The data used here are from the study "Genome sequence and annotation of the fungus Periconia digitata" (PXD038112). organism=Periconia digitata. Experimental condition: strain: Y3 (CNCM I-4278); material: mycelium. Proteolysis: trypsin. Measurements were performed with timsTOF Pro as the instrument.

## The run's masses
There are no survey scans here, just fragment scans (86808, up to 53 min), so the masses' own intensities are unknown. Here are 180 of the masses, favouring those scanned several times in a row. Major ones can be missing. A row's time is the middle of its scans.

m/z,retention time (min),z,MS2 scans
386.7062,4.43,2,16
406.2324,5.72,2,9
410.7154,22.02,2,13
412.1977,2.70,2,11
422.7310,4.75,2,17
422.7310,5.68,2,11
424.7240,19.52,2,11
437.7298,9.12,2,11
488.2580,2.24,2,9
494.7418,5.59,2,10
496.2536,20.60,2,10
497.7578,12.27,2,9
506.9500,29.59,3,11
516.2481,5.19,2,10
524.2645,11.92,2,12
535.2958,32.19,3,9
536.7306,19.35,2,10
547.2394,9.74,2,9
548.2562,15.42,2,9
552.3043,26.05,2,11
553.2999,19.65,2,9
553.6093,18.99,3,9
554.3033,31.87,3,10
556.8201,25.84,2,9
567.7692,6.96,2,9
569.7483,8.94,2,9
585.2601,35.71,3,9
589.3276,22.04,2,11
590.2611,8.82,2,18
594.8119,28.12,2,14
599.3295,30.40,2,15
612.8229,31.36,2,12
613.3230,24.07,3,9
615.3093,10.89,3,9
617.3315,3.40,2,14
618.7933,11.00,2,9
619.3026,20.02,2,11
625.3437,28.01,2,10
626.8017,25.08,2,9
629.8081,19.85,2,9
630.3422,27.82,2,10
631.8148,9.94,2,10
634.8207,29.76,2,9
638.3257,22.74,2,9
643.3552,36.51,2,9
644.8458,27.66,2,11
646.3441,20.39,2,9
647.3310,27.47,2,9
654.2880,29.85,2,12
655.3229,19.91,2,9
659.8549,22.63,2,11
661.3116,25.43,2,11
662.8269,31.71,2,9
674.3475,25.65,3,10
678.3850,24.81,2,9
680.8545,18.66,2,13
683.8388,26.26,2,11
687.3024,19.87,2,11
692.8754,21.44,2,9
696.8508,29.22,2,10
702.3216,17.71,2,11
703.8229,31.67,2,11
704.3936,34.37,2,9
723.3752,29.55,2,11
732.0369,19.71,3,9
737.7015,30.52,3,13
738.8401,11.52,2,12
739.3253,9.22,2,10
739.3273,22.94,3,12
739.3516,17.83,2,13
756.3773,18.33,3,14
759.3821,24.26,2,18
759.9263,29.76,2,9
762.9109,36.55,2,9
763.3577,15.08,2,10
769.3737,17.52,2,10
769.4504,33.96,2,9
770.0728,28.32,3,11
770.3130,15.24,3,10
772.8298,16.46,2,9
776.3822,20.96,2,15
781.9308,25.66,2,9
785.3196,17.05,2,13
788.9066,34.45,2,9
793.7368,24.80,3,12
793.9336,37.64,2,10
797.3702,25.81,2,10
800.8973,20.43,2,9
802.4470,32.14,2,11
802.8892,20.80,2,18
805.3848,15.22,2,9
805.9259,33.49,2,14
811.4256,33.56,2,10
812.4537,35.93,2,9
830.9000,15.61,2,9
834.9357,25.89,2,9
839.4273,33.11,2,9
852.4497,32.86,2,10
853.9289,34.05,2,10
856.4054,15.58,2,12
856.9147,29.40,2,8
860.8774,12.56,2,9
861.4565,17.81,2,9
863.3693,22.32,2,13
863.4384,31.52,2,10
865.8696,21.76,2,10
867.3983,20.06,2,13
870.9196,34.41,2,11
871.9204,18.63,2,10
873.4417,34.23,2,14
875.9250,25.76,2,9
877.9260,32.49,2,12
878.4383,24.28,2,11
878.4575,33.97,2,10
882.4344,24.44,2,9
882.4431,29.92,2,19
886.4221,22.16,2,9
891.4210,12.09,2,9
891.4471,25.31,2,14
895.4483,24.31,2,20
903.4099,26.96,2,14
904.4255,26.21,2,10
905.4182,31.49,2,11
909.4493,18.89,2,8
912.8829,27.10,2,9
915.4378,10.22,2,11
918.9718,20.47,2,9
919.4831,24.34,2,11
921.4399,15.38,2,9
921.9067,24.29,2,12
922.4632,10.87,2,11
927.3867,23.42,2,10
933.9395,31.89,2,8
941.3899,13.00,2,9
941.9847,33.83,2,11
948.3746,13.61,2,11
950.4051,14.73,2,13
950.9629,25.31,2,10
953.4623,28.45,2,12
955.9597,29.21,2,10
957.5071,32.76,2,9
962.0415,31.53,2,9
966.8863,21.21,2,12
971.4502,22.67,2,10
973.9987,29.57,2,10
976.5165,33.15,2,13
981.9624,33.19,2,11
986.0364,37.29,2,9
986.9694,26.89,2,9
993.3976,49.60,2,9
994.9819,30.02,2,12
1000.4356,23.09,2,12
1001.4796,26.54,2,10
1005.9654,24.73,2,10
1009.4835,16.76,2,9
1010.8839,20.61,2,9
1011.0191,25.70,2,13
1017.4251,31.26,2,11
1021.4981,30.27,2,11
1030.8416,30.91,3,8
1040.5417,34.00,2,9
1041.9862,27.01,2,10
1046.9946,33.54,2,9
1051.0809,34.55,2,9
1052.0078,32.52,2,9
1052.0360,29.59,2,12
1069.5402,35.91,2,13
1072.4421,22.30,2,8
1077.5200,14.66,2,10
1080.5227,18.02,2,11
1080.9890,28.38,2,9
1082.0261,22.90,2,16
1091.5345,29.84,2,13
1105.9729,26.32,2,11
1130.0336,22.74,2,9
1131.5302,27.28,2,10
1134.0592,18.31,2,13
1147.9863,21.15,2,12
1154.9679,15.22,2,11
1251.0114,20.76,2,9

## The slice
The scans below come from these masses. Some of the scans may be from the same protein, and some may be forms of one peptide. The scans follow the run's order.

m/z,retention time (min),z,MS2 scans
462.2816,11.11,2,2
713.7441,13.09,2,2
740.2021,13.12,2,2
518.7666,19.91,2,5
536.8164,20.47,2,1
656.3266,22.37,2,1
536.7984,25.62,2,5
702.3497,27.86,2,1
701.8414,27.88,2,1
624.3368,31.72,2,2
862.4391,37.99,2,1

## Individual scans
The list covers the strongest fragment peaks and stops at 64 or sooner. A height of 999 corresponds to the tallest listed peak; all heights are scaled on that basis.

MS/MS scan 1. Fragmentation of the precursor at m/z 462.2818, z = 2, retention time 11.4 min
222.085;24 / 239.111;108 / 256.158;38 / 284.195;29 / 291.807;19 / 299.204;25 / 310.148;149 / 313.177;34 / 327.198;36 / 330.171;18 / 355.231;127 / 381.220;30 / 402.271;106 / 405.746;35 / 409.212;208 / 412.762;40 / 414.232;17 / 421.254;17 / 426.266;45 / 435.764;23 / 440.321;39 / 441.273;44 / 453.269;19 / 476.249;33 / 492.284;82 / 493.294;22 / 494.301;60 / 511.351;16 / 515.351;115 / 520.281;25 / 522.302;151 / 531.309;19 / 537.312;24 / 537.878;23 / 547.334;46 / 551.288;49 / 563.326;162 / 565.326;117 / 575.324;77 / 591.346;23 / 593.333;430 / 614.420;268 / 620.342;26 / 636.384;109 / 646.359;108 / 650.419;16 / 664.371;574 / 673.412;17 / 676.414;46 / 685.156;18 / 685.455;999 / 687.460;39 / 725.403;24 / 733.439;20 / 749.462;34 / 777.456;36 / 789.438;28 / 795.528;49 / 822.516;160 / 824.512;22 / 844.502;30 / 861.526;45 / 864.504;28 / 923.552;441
Best match: THAVLAAIK [confident]
From: Proteasome subunit alpha type (PDIGIT_LOCUS4016, A0A9W4XSC1)
Identified fragments: 685.455 y7; 664.371 b7; 593.333 b6; 614.420 y6; 409.212 b4; 822.516 y8; 522.302 b5; 310.148 b3; 355.231 int. AVLA; 515.351 y5; 239.111 b2; 646.359 b7-H2O; 402.271 y4; 575.324 b6-H2O; 494.301 a5; 777.456 b8; 749.462 a8; 381.220 a4; 284.195 int. AVL; 299.204 y6-NH3^2+; 421.254 int. HAVL

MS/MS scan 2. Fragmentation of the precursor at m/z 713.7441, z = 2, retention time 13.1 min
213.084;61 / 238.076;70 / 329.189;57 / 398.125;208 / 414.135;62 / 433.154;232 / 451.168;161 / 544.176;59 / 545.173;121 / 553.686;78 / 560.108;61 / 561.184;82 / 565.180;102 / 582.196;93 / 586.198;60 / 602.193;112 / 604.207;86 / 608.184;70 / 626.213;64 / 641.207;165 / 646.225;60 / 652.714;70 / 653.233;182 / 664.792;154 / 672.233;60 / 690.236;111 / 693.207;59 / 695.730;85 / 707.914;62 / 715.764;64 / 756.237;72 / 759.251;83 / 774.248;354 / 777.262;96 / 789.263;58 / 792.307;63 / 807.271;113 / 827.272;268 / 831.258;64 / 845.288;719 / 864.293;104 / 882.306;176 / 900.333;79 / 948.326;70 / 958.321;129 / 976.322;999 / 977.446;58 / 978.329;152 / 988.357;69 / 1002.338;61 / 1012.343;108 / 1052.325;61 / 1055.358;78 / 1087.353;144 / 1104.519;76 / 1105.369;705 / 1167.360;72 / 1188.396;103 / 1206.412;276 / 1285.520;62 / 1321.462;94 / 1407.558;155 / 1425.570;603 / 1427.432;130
Best match: EGGGDEGGDAMETDS [fairly confident]
From: Proteasome subunit alpha type (PDIGIT_LOCUS4016, A0A9W4XSC1)
Identified fragments: 976.322 b11; 845.288 b10; 1105.369 b12; 774.248 b9; 1206.412 b13; 827.272 b10-H2O; 433.154 y4-H2O; 398.125 b5-H2O; 653.233 y6; 882.306 y9; 641.207 b8-H2O; 451.168 y4; 1087.353 b12-H2O; 958.321 b11-H2O; 545.173 b6; 807.271 y8-H2O; 602.193 b7; 864.293 y9-H2O; 1188.396 b13-H2O; 1321.462 b14; 582.196 y5; 756.237 b9-H2O; 948.326 a11

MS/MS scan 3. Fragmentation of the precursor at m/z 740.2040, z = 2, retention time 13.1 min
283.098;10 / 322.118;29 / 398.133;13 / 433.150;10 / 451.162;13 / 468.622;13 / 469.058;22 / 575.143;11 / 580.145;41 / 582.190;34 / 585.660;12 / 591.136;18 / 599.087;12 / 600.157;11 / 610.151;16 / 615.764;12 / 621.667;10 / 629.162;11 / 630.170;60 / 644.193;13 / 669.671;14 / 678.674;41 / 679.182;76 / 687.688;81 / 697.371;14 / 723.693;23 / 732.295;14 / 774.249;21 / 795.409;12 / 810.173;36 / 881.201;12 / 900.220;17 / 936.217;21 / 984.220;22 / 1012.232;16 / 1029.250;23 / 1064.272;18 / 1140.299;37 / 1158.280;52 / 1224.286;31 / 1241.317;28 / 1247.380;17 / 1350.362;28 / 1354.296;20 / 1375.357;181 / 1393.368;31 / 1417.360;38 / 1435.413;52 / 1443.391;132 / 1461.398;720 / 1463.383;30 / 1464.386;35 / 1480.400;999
Best match: EGGGDEGGDAMETDS with an iron(III) ion in place of three protons (+52.911 Da) (unlocalised) [tentative]
From: Proteasome subunit alpha type (PDIGIT_LOCUS4016, A0A9W4XSC1), if the peptide is right
Identified fragments: 1158.280 b12; 1241.317 b13-H2O; 1350.362 y14; 1029.250 b11; 469.058 b5; 451.162 y4; 433.150 y4-H2O

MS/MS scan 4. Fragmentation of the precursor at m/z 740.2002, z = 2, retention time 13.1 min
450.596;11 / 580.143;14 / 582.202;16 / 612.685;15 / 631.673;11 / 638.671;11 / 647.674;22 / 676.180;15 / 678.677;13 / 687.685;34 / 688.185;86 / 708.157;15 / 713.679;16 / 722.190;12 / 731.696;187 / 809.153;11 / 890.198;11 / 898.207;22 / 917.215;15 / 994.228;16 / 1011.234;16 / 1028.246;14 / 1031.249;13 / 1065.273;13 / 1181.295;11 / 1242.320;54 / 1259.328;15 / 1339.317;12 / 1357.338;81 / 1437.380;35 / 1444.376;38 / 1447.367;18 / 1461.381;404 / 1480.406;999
Best match: EGGGDEGGDAMETDS with an iron(III) ion in place of three protons (+52.911 Da) (unlocalised) [tentative]
From: Proteasome subunit alpha type (PDIGIT_LOCUS4016, A0A9W4XSC1), if the peptide is right
Identified fragments: 731.696 p-NH3^2+; 898.207 b10; 582.202 y5; 1011.234 b11-H2O; 917.215 y9-H2O; 1259.328 b13; 809.153 b9-H2O

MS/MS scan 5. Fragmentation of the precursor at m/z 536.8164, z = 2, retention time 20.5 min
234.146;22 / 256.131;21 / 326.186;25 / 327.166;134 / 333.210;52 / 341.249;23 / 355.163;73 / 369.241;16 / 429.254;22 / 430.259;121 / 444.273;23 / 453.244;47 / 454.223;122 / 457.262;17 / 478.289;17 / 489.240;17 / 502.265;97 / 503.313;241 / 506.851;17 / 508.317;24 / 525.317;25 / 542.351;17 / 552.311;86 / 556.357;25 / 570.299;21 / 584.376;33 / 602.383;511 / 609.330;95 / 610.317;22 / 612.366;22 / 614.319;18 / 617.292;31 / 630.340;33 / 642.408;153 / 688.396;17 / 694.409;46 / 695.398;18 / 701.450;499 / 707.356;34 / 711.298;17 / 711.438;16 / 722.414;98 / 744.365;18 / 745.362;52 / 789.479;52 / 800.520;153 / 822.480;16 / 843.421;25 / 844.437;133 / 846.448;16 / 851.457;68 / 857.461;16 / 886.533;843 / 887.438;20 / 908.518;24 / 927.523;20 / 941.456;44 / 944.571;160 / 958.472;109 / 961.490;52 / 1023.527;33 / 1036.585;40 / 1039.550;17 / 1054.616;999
Best match: QGSVVVGIVSK [confident]
From: Proteasome subunit alpha type (PDIGIT_LOCUS4016, A0A9W4XSC1)
Identified fragments: 602.383 y6; 701.450 y7; 503.313 y5; 944.571 y10; 800.520 y8; 454.223 b5-NH3; 722.414 b8-H2O; 609.330 b7-H2O; 552.311 b6-H2O; 355.163 b4-NH3; 333.210 y3; 453.244 b5-H2O; 584.376 y6-H2O; 908.518 b10-H2O; 444.273 y9^2+; 234.146 y2; 610.317 b7-NH3

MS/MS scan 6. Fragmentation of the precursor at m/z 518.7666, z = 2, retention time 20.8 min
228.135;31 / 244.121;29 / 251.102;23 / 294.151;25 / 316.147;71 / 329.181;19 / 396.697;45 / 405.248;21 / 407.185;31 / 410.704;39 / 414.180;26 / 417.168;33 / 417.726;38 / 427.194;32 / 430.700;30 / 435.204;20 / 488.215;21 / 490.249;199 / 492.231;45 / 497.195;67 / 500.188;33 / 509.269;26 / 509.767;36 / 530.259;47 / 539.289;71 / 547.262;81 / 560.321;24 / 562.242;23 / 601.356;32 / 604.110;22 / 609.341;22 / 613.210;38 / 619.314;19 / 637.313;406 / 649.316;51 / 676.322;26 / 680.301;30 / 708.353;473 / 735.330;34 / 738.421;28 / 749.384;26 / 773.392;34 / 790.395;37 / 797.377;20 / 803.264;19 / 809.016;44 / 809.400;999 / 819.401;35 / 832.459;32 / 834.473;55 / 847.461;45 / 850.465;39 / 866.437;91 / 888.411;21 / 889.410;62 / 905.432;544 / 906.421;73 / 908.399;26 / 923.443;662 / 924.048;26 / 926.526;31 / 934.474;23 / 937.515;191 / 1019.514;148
Best match: INTAFIDDK [confident]
From: Peptidyl-prolyl cis-trans isomerase (PDIGIT_LOCUS12938, A0A9W4UQ23)
Identified fragments: 809.400 y7; 923.443 y8; 905.432 y8-H2O; 708.353 y6; 637.313 y5; 490.249 y4; 906.421 y8-NH3; 530.259 b5-NH3; 509.767 p-H2O^2+; 228.135 b2; 329.181 b3

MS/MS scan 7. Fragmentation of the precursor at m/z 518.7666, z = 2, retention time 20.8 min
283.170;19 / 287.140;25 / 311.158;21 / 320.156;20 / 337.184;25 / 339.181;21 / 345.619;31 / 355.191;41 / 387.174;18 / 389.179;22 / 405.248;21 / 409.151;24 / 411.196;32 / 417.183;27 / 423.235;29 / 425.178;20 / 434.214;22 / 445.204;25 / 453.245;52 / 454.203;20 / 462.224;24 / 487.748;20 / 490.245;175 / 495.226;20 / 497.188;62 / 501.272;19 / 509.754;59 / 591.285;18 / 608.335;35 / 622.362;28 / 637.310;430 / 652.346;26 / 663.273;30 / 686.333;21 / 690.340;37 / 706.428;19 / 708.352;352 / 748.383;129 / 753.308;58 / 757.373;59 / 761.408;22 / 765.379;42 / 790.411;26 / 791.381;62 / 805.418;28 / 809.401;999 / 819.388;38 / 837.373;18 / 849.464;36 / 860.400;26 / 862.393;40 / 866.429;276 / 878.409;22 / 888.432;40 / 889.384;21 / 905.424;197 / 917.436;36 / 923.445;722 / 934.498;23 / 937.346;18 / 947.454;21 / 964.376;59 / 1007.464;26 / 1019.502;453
Same precursor as scan 6 and at about the same time. The peaks in common include scan 6's y4, y5, y6, y7 and y8.
Best match: INTAFIDDK [confident]
From: Peptidyl-prolyl cis-trans isomerase (PDIGIT_LOCUS12938, A0A9W4UQ23)
Identified fragments: 809.401 y7; 923.445 y8; 637.310 y5; 708.352 y6; 905.424 y8-H2O; 490.245 y4; 791.381 y7-H2O; 509.754 p-H2O^2+; 757.373 b7-H2O; 690.340 y6-H2O; 462.224 y8^2+; 320.156 int. TAF

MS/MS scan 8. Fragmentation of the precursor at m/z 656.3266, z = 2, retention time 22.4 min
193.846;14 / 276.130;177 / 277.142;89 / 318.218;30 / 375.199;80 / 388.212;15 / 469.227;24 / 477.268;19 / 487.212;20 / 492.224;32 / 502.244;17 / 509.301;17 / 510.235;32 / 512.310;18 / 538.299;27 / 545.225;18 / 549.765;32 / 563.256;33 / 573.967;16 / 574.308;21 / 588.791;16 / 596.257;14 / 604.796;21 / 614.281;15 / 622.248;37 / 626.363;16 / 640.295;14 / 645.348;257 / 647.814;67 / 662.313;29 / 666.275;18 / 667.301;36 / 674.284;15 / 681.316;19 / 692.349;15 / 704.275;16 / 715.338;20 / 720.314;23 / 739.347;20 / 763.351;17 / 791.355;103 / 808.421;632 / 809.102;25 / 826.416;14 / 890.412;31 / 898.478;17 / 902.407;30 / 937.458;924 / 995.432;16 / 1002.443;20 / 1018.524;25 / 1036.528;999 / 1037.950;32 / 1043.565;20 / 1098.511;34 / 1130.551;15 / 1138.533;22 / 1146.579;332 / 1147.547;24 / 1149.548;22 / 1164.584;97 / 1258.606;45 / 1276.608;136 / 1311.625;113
Best match: FQVEYAQEAVK [confident]
From: Proteasome subunit alpha type (PDIGIT_LOCUS4016, A0A9W4XSC1)
Identified fragments: 1036.528 y9; 937.458 y8; 808.421 y7; 1146.579 y10-H2O; 645.348 y6; 276.130 b2; 1164.584 y10; 375.199 b3; 647.814 p-NH3^2+; 667.301 b5; 1018.524 y9-H2O; 1147.547 b10-H2O; 469.227 y8^2+; 720.314 b6-H2O; 574.308 y5; 487.212 b4-NH3; 995.432 b8

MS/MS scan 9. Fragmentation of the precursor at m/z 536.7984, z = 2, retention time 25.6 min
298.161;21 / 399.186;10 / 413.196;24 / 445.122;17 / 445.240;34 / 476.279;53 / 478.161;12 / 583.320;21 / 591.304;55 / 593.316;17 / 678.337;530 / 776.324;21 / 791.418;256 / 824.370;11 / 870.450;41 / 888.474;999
Best match: AIPLSDITSR [confident]
From: Proteasome subunit alpha type (PDIGIT_LOCUS4016, A0A9W4XSC1)
Identified fragments: 888.474 y8; 678.337 y6; 791.418 y7; 591.304 y5; 476.279 y4

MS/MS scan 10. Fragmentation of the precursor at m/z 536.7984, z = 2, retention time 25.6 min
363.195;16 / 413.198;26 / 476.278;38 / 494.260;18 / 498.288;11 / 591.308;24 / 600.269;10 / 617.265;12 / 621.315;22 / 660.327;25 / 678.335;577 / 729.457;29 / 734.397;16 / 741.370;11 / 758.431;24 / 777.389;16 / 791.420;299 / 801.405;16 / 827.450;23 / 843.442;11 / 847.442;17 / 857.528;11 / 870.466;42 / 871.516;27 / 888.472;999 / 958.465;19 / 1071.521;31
The same precursor as scan 9 and at about the same time. Recurring here: that scan's y4, y5, y6, y7 and y8.
Best match: AIPLSDITSR [confident]
From: Proteasome subunit alpha type (PDIGIT_LOCUS4016, A0A9W4XSC1)
Identified fragments: 888.472 y8; 678.335 y6; 791.420 y7; 870.466 y8-H2O; 476.278 y4; 413.198 int. PLSD; 660.327 y6-H2O; 591.308 y5; 363.195 y3

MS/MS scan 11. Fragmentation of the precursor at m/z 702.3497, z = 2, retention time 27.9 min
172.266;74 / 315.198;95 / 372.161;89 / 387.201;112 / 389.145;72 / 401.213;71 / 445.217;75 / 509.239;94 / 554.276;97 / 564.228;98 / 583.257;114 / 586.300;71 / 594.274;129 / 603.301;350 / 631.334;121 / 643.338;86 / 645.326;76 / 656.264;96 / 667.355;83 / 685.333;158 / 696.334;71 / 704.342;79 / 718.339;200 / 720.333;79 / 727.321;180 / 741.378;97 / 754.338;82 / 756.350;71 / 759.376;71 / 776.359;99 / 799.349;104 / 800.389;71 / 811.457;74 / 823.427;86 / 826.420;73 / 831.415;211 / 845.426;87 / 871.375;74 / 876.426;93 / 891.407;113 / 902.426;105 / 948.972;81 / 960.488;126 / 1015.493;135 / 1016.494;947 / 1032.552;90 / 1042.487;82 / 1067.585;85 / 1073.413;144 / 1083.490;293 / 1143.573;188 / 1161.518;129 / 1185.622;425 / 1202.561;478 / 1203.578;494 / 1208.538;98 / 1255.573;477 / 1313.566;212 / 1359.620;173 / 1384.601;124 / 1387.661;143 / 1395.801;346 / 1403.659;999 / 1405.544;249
Best match: SIWGQLDSSNPAK selected as M+1 [confident]
From: Peptidyl-prolyl cis-trans isomerase (PDIGIT_LOCUS12938, A0A9W4UQ23)
Identified fragments: 1016.494 y10; 1202.561 y11; 603.301 y6; 831.415 y8; 718.339 y7; 387.201 b3; 554.276 b5-H2O; 315.198 y3; 372.161 int. WGQ; 667.355 b6-H2O; 800.389 b7

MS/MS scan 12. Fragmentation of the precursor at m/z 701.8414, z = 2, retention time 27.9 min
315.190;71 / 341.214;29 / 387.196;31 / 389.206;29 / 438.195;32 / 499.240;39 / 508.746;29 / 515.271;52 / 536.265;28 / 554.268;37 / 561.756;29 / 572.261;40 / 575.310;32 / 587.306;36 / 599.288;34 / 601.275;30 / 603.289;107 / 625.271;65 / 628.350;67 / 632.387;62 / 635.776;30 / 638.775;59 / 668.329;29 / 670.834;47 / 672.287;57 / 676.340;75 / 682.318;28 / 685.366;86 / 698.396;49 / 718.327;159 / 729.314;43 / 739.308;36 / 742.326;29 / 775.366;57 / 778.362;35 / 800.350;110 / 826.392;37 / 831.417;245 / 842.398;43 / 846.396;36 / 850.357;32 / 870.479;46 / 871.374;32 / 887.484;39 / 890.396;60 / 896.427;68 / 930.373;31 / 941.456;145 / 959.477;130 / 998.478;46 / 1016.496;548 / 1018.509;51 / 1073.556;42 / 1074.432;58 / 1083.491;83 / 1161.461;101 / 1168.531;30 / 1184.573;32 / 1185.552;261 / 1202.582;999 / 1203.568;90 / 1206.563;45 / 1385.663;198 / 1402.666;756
Best match: SIWGQLDSSNPAK [fairly confident]
From: Peptidyl-prolyl cis-trans isomerase (PDIGIT_LOCUS12938, A0A9W4UQ23)
Identified fragments: 1202.582 y11; 1016.496 y10; 1185.552 b11; 831.417 y8; 718.327 y7; 941.456 y9-H2O; 959.477 y9; 685.366 b6; 998.478 y10-H2O; 554.268 b5-H2O; 1184.573 y11-H2O; 387.196 b3; 1168.531 b11-NH3; 508.746 y10^2+; 668.329 b6-NH3

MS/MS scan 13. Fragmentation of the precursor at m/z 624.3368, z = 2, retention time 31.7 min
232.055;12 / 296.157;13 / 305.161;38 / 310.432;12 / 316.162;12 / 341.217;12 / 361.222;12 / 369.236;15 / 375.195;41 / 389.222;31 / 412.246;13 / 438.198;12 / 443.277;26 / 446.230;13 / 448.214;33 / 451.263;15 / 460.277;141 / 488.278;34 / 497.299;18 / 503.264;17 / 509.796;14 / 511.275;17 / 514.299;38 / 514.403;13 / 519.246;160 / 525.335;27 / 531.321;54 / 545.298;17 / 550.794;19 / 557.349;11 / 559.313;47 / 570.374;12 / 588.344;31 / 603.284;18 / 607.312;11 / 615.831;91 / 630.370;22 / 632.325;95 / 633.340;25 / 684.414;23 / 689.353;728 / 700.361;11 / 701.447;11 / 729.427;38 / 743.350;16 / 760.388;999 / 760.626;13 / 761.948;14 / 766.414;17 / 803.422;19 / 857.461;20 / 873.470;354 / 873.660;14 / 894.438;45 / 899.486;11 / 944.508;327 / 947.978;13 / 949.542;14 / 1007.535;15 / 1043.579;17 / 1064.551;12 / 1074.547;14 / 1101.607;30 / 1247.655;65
Best match: FGVALAGLASDAR [confident]
From: Proteasome subunit alpha type (PDIGIT_LOCUS4016, A0A9W4XSC1)
Identified fragments: 760.388 y8; 689.353 y7; 873.470 y9; 944.508 y10; 519.246 y5; 632.325 y6; 615.831 p-NH3^2+; 1247.655 p; 531.321 a6; 559.313 b6; 375.195 b4; 729.427 b8; 488.278 b5; 448.214 y4; 550.794 y12^2+; 1043.579 y11; 743.350 y8-NH3; 341.217 int. GVAL

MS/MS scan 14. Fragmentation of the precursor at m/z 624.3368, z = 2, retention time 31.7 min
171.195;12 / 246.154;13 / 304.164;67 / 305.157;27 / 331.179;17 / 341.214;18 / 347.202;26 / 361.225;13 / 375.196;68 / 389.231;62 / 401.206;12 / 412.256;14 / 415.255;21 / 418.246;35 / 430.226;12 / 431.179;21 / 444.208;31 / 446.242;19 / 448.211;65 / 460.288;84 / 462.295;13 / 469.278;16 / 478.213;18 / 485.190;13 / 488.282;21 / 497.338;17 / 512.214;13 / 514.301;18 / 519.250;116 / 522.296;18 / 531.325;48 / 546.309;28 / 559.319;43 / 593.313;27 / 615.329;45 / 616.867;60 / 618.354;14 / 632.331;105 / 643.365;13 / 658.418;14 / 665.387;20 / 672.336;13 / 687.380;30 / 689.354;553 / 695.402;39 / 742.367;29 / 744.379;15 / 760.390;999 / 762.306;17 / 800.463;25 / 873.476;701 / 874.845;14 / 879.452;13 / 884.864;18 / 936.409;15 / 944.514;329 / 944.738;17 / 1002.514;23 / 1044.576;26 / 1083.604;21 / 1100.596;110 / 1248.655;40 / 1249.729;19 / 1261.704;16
The same precursor as scan 13 and at about the same time. Recurring here: scan 13's b6, y4, y5, y6, y7, y8, y9 and y10.
Best match: FGVALAGLASDAR [confident]
From: Proteasome subunit alpha type (PDIGIT_LOCUS4016, A0A9W4XSC1)
Identified fragments: 760.390 y8; 873.476 y9; 689.354 y7; 944.514 y10; 519.250 y5; 1100.596 y12; 632.331 y6; 460.288 a5; 375.196 b4; 304.164 b3; 448.211 y4; 531.325 a6; 615.329 p-H2O^2+; 559.319 b6; 800.463 b9; 1002.514 b11; 431.179 y4-NH3; 488.282 b5; 341.214 int. GVAL; 522.296 y11^2+; 246.154 y2; 672.336 y7-NH3

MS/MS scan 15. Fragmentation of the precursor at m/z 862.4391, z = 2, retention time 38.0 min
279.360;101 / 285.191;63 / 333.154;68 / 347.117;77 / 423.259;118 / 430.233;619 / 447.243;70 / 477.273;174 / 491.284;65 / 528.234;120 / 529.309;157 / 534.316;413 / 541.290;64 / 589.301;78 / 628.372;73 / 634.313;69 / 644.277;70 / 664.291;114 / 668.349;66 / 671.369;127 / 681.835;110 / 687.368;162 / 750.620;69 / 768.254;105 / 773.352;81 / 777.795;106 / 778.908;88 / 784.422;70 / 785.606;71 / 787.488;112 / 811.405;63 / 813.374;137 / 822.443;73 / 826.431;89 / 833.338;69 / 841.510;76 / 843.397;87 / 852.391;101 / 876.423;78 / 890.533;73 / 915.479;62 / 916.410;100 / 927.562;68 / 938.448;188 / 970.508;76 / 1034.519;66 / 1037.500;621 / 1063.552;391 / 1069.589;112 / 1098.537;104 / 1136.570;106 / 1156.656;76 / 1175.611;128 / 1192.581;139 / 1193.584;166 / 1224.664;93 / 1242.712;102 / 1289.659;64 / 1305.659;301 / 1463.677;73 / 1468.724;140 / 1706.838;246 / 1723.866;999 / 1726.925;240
Best match: AAIFGQVVEGFDTLEK [fairly confident]
From: Peptidyl-prolyl cis-trans isomerase (PDIGIT_LOCUS12938, A0A9W4UQ23)
Identified fragments: 1723.866 p; 1037.500 y9; 938.448 y8; 687.368 b7; 1468.724 y13; 1136.570 y10; 915.479 b9

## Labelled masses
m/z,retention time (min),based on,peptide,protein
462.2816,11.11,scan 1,THAVLAAIK,Proteasome subunit alpha type (A0A9W4XSC1)
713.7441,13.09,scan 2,EGGGDEGGDAMETDS,Proteasome subunit alpha type (A0A9W4XSC1)
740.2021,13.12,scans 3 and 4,"EGGGDEGGDAMETDS, carrying an iron(III) ion in place of three protons (+52.911 Da) at an undetermined site (only a guess)","Proteasome subunit alpha type (A0A9W4XSC1), if the peptide is right"
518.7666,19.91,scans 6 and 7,INTAFIDDK,Peptidyl-prolyl cis-trans isomerase (A0A9W4UQ23)
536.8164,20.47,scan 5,QGSVVVGIVSK,Proteasome subunit alpha type (A0A9W4XSC1)
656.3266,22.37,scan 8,FQVEYAQEAVK,Proteasome subunit alpha type (A0A9W4XSC1)
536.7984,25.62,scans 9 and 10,AIPLSDITSR,Proteasome subunit alpha type (A0A9W4XSC1)
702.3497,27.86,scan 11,SIWGQLDSSNPAK selected as M+1,Peptidyl-prolyl cis-trans isomerase (A0A9W4UQ23)
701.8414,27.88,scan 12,SIWGQLDSSNPAK,Peptidyl-prolyl cis-trans isomerase (A0A9W4UQ23)
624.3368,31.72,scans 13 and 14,FGVALAGLASDAR,Proteasome subunit alpha type (A0A9W4XSC1)
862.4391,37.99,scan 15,AAIFGQVVEGFDTLEK,Peptidyl-prolyl cis-trans isomerase (A0A9W4UQ23)

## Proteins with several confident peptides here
- Scans 1, 2, 5, 8, 9, 10, 13 and 14: 6 peptides of Proteasome subunit alpha type (PDIGIT_LOCUS4016, A0A9W4XSC1). These scans cover residues 20-50, 70-82, 102-111 and 241-255 of its 255 residues. Scans 3 and 4 may belong here too.
- Scans 6, 7, 11, 12 and 15: 3 peptides of Peptidyl-prolyl cis-trans isomerase (PDIGIT_LOCUS12938, A0A9W4UQ23). These scans cover residues 58-70 and 124-148 of its 472 residues.